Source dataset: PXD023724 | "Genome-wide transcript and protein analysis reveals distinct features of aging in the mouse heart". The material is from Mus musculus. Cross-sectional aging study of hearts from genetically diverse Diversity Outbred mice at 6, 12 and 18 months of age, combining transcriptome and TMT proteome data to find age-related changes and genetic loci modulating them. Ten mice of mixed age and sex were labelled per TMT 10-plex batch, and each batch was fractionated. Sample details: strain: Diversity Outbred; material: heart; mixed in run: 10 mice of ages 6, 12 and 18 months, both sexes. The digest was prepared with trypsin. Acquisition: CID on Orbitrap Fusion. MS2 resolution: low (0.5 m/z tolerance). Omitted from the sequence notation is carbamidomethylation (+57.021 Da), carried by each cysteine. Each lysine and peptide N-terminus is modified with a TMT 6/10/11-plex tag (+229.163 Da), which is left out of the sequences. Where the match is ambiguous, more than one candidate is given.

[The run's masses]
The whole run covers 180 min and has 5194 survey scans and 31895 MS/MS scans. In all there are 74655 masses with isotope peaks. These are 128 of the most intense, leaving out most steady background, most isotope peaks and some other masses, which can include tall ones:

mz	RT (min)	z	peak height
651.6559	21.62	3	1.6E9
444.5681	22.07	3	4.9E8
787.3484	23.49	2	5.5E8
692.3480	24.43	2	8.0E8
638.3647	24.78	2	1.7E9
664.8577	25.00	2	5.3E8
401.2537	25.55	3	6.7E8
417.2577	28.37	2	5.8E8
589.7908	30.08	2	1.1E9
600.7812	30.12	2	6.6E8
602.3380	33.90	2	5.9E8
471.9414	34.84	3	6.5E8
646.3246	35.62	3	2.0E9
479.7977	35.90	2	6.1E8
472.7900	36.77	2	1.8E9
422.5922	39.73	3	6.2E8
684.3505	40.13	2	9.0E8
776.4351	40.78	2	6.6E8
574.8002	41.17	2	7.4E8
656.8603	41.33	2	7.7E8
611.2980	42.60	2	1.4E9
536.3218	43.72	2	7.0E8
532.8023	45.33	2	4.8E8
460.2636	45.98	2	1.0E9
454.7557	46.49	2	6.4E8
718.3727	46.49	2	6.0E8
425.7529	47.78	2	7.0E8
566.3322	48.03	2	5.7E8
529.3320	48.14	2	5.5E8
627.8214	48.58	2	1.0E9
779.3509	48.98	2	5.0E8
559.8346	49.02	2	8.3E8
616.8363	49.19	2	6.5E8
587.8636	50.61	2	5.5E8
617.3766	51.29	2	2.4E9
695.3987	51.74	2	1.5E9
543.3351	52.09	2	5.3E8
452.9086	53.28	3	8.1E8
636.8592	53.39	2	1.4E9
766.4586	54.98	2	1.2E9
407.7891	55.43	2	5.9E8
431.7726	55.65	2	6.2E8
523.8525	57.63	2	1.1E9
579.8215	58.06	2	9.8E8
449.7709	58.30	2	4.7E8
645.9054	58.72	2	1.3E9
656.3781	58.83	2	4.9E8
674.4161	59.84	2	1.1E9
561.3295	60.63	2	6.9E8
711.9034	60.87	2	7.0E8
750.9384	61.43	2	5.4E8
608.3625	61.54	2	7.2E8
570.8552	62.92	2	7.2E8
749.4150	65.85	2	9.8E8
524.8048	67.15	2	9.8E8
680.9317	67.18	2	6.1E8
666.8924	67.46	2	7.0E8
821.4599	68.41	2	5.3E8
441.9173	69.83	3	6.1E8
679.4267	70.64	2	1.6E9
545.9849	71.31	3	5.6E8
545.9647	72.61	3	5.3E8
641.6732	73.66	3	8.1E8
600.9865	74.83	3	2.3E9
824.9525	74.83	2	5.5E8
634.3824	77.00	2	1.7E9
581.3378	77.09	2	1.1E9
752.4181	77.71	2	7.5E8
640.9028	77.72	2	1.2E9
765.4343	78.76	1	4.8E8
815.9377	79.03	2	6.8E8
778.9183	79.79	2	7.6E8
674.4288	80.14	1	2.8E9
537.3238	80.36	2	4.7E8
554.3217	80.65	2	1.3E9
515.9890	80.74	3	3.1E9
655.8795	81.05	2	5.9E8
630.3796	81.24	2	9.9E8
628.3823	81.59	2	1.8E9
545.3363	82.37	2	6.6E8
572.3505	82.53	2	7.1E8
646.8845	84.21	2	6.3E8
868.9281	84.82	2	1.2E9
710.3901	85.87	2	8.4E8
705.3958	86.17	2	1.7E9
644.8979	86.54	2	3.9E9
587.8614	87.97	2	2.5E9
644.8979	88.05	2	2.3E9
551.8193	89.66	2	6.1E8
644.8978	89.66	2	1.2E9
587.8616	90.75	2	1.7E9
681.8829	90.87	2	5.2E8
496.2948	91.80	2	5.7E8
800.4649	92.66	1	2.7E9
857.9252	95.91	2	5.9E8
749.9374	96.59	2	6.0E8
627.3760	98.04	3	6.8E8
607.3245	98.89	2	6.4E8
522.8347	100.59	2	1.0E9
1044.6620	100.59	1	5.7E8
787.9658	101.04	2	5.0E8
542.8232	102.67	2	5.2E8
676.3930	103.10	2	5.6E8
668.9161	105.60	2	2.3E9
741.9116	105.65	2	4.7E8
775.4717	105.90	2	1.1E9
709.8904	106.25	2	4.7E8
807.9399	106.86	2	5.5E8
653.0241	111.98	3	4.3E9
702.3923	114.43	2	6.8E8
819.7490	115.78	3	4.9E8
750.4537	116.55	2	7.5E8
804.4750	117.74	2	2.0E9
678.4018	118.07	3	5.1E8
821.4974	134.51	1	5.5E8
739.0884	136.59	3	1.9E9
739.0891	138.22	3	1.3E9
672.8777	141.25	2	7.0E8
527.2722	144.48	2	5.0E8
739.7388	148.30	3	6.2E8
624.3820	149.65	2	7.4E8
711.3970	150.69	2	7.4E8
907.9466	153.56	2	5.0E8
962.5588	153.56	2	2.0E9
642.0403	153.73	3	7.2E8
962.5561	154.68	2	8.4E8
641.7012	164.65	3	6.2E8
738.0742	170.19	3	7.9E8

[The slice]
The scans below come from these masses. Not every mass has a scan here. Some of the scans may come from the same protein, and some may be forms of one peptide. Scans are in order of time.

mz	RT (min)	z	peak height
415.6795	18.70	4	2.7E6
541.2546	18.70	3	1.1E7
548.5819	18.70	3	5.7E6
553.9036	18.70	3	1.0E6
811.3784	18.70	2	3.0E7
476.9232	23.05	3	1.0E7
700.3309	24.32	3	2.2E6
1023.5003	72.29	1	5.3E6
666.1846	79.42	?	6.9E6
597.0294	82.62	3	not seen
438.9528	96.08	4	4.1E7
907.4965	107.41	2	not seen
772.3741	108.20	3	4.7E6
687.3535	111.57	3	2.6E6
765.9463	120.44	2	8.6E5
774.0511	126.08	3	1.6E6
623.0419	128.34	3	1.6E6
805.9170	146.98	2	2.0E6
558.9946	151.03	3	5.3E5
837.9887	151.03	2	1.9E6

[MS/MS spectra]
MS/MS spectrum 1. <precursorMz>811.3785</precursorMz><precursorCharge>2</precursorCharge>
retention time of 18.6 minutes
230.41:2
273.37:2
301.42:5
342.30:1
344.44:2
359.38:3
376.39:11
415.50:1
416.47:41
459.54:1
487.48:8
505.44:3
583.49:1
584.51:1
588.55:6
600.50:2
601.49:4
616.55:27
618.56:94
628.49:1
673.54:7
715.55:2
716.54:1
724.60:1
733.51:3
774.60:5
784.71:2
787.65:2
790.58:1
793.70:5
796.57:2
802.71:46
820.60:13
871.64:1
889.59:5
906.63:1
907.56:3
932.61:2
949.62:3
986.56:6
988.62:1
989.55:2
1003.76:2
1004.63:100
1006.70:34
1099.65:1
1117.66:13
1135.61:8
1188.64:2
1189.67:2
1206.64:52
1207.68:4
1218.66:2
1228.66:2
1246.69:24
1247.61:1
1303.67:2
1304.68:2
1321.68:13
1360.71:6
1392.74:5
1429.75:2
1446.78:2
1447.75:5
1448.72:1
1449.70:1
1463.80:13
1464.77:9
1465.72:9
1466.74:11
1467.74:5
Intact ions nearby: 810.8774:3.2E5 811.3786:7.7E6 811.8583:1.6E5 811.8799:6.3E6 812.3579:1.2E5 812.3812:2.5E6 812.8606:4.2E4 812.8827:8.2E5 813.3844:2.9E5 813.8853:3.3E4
Ranked matches:
1. ADAEGESDLENSR 99%
From: Talin-1 (Tln1, P26039)
Identified fragments:
376.39	y_3
505.44	y_4
618.56	y_5
733.51	y_6
820.60	y_7
949.62	y_8
1006.70	y_9
1135.61	y_10
1206.64	y_11
1321.68	y_12
301.42	b_1
416.47	b_2
487.48	b_3
616.55	b_4
673.54	b_5
889.59	b_7
1004.63	b_8
1117.66	b_9
1246.69	b_10
1360.71	b_11
1447.75	b_12
359.38	y_3-NH3
600.50	y_5-H2O
601.49	y_5-NH3
1188.64	y_11-H2O
1189.67	y_11-NH3
871.64	b_7-H2O
986.56	b_8-H2O
1099.65	b_9-H2O
273.37	a_1
588.55	a_4
774.60	a_6
802.71	precursor-H2O²⁺
1207.68	y_11 M+1
1247.61	b_10 M+1
1448.72	b_12 M+1

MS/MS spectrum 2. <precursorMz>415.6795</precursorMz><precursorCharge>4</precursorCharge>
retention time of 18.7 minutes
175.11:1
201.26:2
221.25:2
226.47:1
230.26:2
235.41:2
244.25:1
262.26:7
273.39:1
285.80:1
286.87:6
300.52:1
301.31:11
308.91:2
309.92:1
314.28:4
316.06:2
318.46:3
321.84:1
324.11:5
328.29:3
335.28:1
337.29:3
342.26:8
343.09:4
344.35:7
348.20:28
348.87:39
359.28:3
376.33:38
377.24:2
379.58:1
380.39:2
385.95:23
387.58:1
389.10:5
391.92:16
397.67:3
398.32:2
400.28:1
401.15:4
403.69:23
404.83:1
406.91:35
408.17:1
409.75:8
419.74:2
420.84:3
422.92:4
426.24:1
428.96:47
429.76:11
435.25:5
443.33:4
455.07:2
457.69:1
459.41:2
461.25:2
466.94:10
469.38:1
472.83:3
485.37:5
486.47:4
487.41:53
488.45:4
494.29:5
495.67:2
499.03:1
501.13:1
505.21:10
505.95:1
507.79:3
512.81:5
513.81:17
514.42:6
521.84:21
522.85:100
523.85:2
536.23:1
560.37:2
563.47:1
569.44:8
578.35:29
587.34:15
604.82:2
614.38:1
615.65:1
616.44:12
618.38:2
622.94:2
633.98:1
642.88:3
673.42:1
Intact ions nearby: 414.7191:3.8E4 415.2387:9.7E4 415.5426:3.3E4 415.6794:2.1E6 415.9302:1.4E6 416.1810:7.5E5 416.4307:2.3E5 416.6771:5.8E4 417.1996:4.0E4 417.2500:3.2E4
Compared with scan 1, this peptide measures about 37.95 Da heavier. Recurring here: scan 1's b_1, b_3, b_4, y_3, y_4 and y_5.
Ranked matches:
1. ADAEGESDLENSR, carrying a calcium ion in place of two protons (+37.947 Da) at an undetermined site 90%
From: Talin-1 (Tln1, P26039)
Identified fragments:
262.26	y_2
376.33	y_3
505.21	y_4
618.38	y_5
494.29	y_8²⁺
522.85	y_9²⁺
587.34	y_10²⁺
301.31	b_1
487.41	b_3
616.44	b_4
521.84	b_8²⁺
642.88	b_10²⁺
359.28	y_3-NH3
569.44	b_9-H2O²⁺
578.35	b_9²⁺ or y_10-H2O²⁺
377.24	y_3 M+1
488.45	b_3 M+1

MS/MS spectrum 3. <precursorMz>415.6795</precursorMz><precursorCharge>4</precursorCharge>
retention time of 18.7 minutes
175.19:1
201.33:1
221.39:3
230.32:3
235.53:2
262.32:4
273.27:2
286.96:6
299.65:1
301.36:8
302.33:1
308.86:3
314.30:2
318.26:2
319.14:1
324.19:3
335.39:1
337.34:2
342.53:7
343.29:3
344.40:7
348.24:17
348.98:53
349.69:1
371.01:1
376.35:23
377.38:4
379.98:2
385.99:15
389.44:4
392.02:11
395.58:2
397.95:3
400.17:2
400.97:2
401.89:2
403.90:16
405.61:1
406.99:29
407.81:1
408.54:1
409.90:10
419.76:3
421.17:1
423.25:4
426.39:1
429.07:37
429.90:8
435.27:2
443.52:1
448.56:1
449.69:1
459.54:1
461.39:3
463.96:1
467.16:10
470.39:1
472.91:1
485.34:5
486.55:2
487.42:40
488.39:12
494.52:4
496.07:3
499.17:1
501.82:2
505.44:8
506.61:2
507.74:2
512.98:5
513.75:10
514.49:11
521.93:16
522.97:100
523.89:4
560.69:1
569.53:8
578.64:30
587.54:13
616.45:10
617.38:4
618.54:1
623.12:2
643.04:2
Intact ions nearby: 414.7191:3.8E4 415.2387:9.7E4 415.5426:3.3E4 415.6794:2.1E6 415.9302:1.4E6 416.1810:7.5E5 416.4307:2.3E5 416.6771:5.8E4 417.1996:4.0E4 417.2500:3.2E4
Same precursor as scan 2 and at about the same time. The peaks in common include scan 2's b_3, b_4, b_8²⁺, y_2, y_3, y_4, y_9²⁺ and y_10²⁺.
Ranked matches:
1. ADAEGESDLENSR with a calcium ion in place of two protons (+37.947 Da); the site is not settled 90%
From: Talin-1 (Tln1, P26039)
Identified fragments:
262.32	y_2
376.35	y_3
505.44	y_4
522.97	y_9²⁺
587.54	y_10²⁺
301.36	b_1
487.42	b_3
616.45	b_4
401.89	b_6²⁺
521.93	b_8²⁺
578.64	b_9²⁺
569.53	b_9-H2O²⁺
377.38	y_3 M+1
488.39	b_3 M+1
506.61	y_4 M+1
617.38	b_4 M+1

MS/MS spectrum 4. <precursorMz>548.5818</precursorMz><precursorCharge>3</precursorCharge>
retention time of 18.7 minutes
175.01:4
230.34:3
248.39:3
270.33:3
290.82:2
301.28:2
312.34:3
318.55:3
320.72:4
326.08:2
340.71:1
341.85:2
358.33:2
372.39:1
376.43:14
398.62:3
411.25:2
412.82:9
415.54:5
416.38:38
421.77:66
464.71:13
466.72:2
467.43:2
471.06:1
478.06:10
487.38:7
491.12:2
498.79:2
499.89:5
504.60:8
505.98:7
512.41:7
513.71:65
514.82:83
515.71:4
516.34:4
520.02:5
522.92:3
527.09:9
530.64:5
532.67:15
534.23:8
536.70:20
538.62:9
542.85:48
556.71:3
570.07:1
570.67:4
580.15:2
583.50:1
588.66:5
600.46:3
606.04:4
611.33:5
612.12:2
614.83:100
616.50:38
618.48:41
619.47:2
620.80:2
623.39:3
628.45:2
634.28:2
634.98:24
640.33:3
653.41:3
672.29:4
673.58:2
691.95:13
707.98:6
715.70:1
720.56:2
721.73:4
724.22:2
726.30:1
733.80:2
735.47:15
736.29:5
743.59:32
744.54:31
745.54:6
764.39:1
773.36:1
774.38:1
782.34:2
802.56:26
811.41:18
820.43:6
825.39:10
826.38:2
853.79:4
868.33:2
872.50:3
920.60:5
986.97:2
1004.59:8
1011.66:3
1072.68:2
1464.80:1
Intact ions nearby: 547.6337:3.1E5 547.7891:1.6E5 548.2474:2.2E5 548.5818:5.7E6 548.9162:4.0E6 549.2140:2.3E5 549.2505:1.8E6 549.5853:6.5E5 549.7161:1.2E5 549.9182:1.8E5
Ranked matches: unidentified

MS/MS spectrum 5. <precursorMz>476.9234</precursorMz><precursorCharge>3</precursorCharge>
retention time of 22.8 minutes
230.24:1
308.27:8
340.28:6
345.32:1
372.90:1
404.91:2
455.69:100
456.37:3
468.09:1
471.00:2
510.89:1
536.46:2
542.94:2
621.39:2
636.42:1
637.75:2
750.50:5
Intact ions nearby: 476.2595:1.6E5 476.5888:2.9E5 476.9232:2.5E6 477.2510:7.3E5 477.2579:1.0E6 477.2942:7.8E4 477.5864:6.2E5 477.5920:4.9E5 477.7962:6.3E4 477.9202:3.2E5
Ranked matches:
1. DFEEM(ox)RK 90%
From: Cytochrome c oxidase subunit 6C (Cox6c, Q9CPQ1)
Identified fragments:
340.28	y_3²⁺
404.91	y_4²⁺
542.94	y_6²⁺
345.32	b_1
621.39	b_3
750.50	b_4
471.00	precursor-H2O³⁺

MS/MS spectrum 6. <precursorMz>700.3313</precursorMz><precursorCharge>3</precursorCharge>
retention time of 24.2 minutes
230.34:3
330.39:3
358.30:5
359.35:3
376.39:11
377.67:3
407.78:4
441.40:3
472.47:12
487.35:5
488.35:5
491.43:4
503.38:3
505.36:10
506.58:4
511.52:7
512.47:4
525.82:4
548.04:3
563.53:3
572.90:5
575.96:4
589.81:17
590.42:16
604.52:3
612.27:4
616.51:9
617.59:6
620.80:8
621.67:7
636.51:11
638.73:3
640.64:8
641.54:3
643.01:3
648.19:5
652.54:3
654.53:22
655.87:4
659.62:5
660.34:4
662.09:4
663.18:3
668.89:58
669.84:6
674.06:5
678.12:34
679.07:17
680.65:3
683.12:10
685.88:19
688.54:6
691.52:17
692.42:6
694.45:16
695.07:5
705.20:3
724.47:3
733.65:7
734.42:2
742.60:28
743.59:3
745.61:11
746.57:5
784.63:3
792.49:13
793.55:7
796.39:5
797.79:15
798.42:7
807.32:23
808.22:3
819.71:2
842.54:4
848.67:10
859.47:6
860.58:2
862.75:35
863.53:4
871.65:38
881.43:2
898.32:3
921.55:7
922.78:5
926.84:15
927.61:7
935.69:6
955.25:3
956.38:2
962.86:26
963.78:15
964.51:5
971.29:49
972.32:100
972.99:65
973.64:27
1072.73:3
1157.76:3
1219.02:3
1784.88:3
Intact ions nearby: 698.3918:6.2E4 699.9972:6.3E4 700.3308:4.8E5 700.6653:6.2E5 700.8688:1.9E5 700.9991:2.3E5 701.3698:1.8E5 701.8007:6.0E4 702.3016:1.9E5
Ranked matches:
1. QEEENPAEETGEEK and a sodium ion in place of a proton (+21.982 Da), position not fixed by the fragments 90%
From: Alpha-endosulfine (Ensa, P60840)
Identified fragments:
376.39	y_1
505.36	y_2
691.52	y_4
792.49	y_5
921.55	y_6
1072.73	y_7
620.80	y_9²⁺
678.12	y_10²⁺
742.60	y_11²⁺
807.32	y_12²⁺
871.65	y_13²⁺
745.61	b_4
859.47	b_5
589.81	b_8²⁺
654.53	b_9²⁺
862.75	b_13²⁺
668.89	y_10-H2O²⁺
842.54	b_5-NH3
330.39	a_1
616.51	b_3 or y_3-H2O
797.79	b_12²⁺ or y_12-H2O²⁺
694.45	precursor-H2O³⁺
692.42	y_4 M+1
746.57	b_4 M+1
793.55	y_5 M+1
860.58	b_5 M+1

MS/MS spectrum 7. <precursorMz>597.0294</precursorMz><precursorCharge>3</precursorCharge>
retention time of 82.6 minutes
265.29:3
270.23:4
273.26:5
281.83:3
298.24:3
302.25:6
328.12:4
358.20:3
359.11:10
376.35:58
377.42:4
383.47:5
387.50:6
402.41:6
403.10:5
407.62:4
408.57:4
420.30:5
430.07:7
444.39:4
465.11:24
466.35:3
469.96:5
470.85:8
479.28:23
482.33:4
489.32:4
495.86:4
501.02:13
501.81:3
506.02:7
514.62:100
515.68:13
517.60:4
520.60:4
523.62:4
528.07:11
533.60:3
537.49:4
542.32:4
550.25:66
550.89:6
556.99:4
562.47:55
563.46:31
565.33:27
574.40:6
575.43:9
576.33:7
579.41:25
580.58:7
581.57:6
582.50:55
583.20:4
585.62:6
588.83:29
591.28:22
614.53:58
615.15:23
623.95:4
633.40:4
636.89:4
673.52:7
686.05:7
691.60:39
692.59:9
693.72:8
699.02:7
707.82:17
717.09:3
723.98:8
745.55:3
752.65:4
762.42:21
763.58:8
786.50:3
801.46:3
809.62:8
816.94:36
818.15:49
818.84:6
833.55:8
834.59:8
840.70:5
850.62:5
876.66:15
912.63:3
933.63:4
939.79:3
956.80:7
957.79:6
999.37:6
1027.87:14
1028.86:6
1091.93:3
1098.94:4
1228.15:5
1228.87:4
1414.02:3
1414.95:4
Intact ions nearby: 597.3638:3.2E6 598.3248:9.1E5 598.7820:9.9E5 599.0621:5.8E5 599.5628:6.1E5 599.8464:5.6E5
Ranked matches:
1. IRVTTGVAAEWK 99%
From: NADH-ubiquinone oxidoreductase 75 kDa subunit, mitochondrial (Ndufs1, Q91VD9)
Identified fragments:
376.35	y_1
562.47	y_2
691.60	y_3
762.42	y_4
833.55	y_5
723.98	y_11²⁺
956.80	b_7
479.28	b_7²⁺
1027.87	b_8
514.62	b_8²⁺
550.25	b_9²⁺
614.53	b_10²⁺
1414.02	b_11
707.82	b_11²⁺
673.52	y_3-H2O
591.28	precursor-H2O³⁺
377.42	y_1 M+1
692.59	y_3 M+1
763.58	y_4 M+1
1028.86	b_8 M+1

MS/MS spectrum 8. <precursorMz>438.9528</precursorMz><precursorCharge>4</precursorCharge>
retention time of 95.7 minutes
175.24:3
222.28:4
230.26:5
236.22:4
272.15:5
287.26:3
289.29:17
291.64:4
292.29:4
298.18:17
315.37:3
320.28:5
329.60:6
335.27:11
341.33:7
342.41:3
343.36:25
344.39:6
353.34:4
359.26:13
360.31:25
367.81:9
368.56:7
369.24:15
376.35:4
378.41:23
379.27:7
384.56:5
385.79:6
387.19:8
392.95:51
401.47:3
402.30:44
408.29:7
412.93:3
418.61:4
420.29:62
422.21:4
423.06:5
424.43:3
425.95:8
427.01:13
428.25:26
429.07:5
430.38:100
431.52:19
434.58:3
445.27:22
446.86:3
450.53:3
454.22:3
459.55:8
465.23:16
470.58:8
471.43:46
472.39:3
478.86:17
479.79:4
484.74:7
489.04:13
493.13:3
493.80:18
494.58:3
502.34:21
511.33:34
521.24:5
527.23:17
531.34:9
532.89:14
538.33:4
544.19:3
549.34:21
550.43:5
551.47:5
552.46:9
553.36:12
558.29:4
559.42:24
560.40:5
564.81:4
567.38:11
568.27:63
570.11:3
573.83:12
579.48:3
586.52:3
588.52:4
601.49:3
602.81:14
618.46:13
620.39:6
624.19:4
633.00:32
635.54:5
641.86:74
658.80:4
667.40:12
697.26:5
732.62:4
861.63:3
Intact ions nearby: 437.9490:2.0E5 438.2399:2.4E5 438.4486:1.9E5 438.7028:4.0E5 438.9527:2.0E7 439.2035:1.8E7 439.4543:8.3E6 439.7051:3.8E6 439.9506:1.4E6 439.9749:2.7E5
Ranked matches: no reliable match

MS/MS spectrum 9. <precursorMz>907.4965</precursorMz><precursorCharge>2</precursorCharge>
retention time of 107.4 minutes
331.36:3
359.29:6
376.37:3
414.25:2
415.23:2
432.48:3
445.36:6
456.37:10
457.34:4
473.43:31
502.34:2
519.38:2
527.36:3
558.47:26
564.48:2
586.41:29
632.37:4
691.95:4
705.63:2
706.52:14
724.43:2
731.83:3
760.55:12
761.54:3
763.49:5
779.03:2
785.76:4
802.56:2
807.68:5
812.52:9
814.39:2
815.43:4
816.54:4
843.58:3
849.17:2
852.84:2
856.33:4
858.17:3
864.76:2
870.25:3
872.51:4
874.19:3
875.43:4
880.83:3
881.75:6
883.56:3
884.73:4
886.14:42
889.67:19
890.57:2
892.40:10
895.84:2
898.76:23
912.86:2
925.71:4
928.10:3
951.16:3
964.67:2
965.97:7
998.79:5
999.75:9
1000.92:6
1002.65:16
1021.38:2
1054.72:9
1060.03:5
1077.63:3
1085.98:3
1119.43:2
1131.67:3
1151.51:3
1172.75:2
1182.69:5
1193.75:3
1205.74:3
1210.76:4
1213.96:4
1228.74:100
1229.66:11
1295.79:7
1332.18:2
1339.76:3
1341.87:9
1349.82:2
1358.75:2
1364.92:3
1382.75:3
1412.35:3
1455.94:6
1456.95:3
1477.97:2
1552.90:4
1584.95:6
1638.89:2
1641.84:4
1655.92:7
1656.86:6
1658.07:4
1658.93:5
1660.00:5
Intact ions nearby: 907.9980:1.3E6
Ranked matches:
1. ENIPELEQLSIGSR 99%
From: Protein prune homolog 2 (Prune2, Q52KR3)
Identified fragments:
432.48	y_4
519.38	y_5
632.37	y_6
760.55	y_7
889.67	y_8
1002.65	y_9
1131.67	y_10
1228.74	y_11
1341.87	y_12
1455.94	y_13
359.29	b_1
473.43	b_2
586.41	b_3
812.52	b_5
925.71	b_6
1054.72	b_7
1182.69	b_8
1295.79	b_9
1382.75	b_10
1552.90	b_12
872.51	y_8-NH3
1210.76	y_11-H2O
456.37	b_2-NH3
1477.97	b_11-H2O
331.36	a_1
558.47	a_3
898.76	precursor-H2O²⁺
457.34	b_2-NH3 M+1
761.54	y_7 M+1
890.57	y_8 M+1
1229.66	y_11 M+1
1456.95	y_13 M+1

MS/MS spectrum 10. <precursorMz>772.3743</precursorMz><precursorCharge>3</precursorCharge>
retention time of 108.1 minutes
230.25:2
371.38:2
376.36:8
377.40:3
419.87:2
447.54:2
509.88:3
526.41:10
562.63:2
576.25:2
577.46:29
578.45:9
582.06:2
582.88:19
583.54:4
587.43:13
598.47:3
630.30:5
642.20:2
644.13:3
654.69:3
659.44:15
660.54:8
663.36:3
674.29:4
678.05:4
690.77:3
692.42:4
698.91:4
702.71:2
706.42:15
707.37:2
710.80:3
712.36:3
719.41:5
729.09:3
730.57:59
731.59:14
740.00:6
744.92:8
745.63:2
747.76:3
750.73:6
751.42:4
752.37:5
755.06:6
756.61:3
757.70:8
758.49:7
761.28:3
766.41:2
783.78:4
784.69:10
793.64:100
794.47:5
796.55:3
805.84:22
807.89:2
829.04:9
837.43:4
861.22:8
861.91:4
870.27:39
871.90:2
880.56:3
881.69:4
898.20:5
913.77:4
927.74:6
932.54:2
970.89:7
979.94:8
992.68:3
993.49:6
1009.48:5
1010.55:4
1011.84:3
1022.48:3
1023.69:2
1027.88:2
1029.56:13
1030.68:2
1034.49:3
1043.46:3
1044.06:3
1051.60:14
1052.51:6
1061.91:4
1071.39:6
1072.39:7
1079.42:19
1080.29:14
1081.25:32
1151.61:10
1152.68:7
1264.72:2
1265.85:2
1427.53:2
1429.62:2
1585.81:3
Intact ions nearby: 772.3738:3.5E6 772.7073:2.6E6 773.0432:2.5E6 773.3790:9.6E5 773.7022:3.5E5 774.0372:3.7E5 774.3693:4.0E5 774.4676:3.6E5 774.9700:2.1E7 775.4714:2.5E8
Ranked matches: no reliable match

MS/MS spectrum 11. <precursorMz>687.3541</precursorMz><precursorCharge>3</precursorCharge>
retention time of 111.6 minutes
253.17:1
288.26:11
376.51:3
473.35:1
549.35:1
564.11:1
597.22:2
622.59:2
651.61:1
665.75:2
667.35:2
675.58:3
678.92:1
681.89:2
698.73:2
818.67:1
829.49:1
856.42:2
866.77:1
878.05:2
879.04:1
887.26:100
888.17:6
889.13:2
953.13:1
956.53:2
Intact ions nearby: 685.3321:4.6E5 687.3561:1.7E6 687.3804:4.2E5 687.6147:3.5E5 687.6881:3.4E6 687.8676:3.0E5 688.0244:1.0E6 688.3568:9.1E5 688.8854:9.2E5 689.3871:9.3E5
Ranked matches:
1. VQSGSESVIQEYVDLR and a sodium ion in place of a proton (+21.982 Da), position not fixed by the fragments 40%
From: Plectin (Plec, Q9QXS1), if the peptide is right
Identified fragments:
288.26	y_2
887.26	b_14²⁺
878.05	b_14-H2O²⁺

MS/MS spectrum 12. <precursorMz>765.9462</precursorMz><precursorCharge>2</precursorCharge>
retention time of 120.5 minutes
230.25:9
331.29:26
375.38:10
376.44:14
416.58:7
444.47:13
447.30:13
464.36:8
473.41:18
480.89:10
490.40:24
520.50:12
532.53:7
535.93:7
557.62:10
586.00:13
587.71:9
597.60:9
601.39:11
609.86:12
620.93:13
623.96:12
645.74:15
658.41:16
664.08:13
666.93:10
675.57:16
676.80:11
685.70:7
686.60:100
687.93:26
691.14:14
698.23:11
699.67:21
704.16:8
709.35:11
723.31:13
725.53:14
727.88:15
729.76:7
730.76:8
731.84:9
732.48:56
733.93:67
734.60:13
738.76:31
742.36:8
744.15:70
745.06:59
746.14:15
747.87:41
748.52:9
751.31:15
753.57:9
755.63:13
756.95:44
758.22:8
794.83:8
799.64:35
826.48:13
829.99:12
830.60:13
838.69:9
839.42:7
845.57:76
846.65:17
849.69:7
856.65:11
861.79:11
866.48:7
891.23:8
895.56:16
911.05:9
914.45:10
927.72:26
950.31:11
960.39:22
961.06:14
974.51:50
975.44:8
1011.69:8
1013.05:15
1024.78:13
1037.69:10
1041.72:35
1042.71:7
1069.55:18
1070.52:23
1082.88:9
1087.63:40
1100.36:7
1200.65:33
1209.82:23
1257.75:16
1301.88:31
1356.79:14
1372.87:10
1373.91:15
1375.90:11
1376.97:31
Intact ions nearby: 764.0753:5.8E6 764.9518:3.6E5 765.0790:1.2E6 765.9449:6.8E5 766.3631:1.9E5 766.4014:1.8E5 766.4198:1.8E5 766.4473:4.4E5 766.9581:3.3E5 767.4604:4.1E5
Ranked matches:
1. TLLELGANPAFR 99%
From: CAP-Gly domain-containing linker protein 4 (Clip4, Q8CI96)
Identified fragments:
490.40	y_4
675.57	y_6
732.48	y_7
845.57	y_8
974.51	y_9
1087.63	y_10
1200.65	y_11
331.29	b_1
444.47	b_2
557.62	b_3
686.60	b_4
799.64	b_5
856.65	b_6
927.72	b_7
1041.72	b_8
1209.82	b_10
1356.79	b_11
375.38	y_3-H2O
838.69	b_6-H2O
1024.78	b_8-NH3
416.58	a_2
756.95	precursor-H2O²⁺
846.65	y_8 M+1
975.44	y_9 M+1
1042.71	b_8 M+1

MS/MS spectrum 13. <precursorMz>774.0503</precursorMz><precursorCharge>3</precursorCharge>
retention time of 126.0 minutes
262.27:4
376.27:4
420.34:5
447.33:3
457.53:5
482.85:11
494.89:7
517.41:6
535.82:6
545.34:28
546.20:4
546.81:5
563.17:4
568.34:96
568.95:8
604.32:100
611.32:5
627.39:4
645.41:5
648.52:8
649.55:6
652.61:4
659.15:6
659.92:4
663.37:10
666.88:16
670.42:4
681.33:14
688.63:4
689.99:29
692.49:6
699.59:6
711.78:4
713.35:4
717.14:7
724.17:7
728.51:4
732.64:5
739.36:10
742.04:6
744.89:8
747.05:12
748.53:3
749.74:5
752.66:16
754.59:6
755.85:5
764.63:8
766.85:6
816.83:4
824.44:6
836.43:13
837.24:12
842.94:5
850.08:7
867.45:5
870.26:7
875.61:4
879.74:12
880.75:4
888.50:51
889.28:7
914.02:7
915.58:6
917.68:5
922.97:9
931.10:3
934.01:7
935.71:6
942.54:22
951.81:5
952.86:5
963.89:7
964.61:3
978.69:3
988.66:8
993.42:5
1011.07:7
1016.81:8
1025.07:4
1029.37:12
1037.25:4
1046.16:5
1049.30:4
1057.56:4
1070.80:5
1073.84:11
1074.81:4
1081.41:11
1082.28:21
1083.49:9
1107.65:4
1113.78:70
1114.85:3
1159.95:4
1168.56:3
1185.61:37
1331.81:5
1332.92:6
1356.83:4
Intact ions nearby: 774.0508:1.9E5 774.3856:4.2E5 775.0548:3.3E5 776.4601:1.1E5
Ranked matches:
1. GEEPGQDQDPVQLLSGFPR with a sodium ion in place of a proton (+21.982 Da); the site is not settled 90%
From: UBX domain-containing protein 1 (Ubxn1, Q922Y1)
Identified fragments:
917.68	y_8
1016.81	y_9
1113.78	y_10
689.99	y_12²⁺
888.50	y_16²⁺
545.34	b_3
942.54	b_7
604.32	b_9²⁺
922.97	b_15²⁺
1073.84	b_18²⁺
517.41	a_3
879.74	b_14²⁺ or y_16-H2O²⁺
546.20	b_3 M+1
1114.85	y_10 M+1

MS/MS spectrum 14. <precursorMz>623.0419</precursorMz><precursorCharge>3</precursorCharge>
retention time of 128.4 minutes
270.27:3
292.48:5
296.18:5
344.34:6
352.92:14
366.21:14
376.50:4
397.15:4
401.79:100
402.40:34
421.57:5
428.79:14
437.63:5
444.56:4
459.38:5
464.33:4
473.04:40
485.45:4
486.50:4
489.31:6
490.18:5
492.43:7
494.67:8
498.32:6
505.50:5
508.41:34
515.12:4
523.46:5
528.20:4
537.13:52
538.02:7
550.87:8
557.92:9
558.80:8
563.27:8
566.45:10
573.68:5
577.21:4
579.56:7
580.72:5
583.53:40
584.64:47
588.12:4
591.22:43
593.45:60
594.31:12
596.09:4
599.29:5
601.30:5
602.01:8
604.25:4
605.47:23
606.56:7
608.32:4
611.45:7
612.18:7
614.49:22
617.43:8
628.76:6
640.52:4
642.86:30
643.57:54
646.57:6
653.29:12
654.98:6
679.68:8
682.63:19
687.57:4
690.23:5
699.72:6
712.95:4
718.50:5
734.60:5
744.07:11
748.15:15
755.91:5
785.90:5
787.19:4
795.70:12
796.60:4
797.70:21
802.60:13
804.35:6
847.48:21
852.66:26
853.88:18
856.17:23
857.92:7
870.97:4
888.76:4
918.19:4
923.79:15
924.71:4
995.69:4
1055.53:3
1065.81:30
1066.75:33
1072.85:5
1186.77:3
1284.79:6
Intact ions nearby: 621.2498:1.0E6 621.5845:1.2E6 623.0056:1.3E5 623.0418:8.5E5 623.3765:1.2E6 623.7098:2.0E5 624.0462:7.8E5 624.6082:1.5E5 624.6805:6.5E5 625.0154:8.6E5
Ranked matches:
1. RFGPDAAAGLVPLVVR 99%
From: Rab-interacting lysosomal protein (Rilp, Q5ND29)
Identified fragments:
486.50	y_4
583.53	y_5
682.63	y_6
795.70	y_7
852.66	y_8
923.79	y_9
1065.81	y_11
591.22	y_12²⁺
687.57	b_4
802.60	b_5
401.79	b_5²⁺
473.04	b_7²⁺
508.41	b_8²⁺
537.13	b_9²⁺
593.45	b_10²⁺
1284.79	b_11
642.86	b_11²⁺
748.15	b_13²⁺
797.70	b_14²⁺
847.48	b_15²⁺
566.45	y_5-NH3
584.64	b_10-H2O²⁺
505.50	a_2
796.60	y_7 M+1
924.71	y_9 M+1

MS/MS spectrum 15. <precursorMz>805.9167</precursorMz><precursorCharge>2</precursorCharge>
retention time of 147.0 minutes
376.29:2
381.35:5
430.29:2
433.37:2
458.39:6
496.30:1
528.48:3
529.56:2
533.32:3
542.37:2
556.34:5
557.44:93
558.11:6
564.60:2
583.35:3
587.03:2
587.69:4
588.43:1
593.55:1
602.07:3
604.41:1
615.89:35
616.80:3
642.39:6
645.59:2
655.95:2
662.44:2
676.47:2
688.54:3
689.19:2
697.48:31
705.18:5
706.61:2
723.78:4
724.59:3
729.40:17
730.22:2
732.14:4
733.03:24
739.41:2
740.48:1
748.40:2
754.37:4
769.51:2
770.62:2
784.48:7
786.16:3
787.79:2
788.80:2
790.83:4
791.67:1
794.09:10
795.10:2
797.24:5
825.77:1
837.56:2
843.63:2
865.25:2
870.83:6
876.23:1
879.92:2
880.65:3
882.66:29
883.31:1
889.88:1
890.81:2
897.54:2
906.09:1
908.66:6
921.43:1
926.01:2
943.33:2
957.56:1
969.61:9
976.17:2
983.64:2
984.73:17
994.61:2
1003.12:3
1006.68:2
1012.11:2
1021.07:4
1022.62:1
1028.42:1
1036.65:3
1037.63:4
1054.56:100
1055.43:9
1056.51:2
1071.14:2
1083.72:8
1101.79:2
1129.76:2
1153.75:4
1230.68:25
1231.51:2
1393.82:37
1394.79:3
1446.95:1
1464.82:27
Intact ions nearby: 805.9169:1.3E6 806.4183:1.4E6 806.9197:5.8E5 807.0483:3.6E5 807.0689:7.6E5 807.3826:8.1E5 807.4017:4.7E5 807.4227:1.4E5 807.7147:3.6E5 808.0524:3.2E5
Ranked matches:
1. DLVPDLSNFYAQ 99%
From: Succinate dehydrogenase [ubiquinone] iron-sulfur subunit, mitochondrial (Sdhb, Q9CQA3)
Identified fragments:
381.35	y_3
642.39	y_5
729.40	y_6
1054.56	y_9
1153.75	y_10
458.39	b_2
557.44	b_3
769.51	b_5
882.66	b_6
969.61	b_7
1083.72	b_8
1230.68	b_9
1393.82	b_10
1464.82	b_11
1036.65	y_9-H2O
1037.63	y_9-NH3
430.29	a_2
730.22	y_6 M+1
1055.43	y_9 M+1
1231.51	b_9 M+1
1394.79	b_10 M+1

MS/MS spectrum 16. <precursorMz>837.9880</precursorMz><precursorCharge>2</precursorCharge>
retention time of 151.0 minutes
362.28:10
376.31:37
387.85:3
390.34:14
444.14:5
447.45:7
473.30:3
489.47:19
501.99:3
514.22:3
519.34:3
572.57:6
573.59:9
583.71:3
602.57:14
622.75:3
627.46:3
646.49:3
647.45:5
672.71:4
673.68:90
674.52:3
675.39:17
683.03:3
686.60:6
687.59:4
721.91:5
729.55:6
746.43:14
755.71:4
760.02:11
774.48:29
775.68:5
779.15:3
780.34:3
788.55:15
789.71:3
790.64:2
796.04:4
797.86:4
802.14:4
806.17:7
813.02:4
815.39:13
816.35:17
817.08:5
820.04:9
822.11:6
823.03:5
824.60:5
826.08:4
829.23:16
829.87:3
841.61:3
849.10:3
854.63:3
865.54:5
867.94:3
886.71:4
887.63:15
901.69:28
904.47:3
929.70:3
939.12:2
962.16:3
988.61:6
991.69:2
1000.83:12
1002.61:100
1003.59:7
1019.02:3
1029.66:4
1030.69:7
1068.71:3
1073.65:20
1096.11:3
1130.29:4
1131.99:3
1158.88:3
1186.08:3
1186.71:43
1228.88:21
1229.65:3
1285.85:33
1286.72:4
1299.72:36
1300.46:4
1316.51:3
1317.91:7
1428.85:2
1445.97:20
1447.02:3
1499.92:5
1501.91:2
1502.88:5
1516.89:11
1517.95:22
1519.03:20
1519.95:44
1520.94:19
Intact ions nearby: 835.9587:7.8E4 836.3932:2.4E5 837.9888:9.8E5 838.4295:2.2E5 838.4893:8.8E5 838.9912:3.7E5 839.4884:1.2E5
Ranked matches:
1. CGPMVLDALIK 99%
From: Succinate dehydrogenase [ubiquinone] iron-sulfur subunit, mitochondrial (Sdhb, Q9CQA3)
Identified fragments:
376.31	y_1
489.47	y_2
602.57	y_3
673.68	y_4
788.55	y_5
901.69	y_6
1000.83	y_7
1228.88	y_9
1285.85	y_10
390.34	b_1
447.45	b_2
675.39	b_4
774.48	b_5
887.63	b_6
1002.61	b_7
1073.65	b_8
1186.71	b_9
1299.72	b_10
362.28	a_1
647.45	a_4
829.23	precursor-H2O²⁺
674.52	y_4 M+1
789.71	y_5 M+1
1003.59	b_7 M+1
1286.72	y_10 M+1

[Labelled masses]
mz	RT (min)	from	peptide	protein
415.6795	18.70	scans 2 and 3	ADAEGESDLENSR with a calcium ion in place of two protons (+37.947 Da); the site is not settled	Tln1
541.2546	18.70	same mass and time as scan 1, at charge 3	ADAEGESDLENSR	Tln1
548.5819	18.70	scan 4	unassigned	-
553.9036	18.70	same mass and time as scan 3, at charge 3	ADAEGESDLENSR and a calcium ion in place of two protons (+37.947 Da), position not fixed by the fragments	Tln1
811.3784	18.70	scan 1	ADAEGESDLENSR	Tln1
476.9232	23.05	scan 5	DFEEM(ox)RK	Cox6c
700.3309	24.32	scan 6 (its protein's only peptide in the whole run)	QEEENPAEETGEEK and a sodium ion in place of a proton (+21.982 Da), position not fixed by the fragments	Ensa (rests on one peptide)
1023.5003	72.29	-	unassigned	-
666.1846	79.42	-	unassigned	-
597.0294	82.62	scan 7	IRVTTGVAAEWK	Ndufs1
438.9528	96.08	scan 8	unassigned	-
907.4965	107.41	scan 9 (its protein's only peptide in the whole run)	ENIPELEQLSIGSR	Prune2 (rests on one peptide)
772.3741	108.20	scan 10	unassigned	-
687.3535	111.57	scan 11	VQSGSESVIQEYVDLR, carrying a sodium ion in place of a proton (+21.982 Da) at an undetermined site (only a guess)	Plec, if the peptide is right
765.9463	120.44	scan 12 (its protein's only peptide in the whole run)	TLLELGANPAFR	Clip4 (rests on one peptide)
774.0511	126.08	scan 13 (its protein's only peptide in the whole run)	GEEPGQDQDPVQLLSGFPR plus a sodium ion in place of a proton (+21.982 Da), site not determined	Ubxn1 (rests on one peptide)
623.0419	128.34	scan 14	RFGPDAAAGLVPLVVR	Rilp
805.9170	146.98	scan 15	DLVPDLSNFYAQ	Sdhb
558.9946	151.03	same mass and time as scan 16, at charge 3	CGPMVLDALIK	Sdhb
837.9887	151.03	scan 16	CGPMVLDALIK	Sdhb

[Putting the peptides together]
- Scans 15 and 16: 2 peptides of Succinate dehydrogenase [ubiquinone] iron-sulfur subunit, mitochondrial (Sdhb, Q9CQA3). These scans cover residues 70-80 and 140-151 of its 282 residues.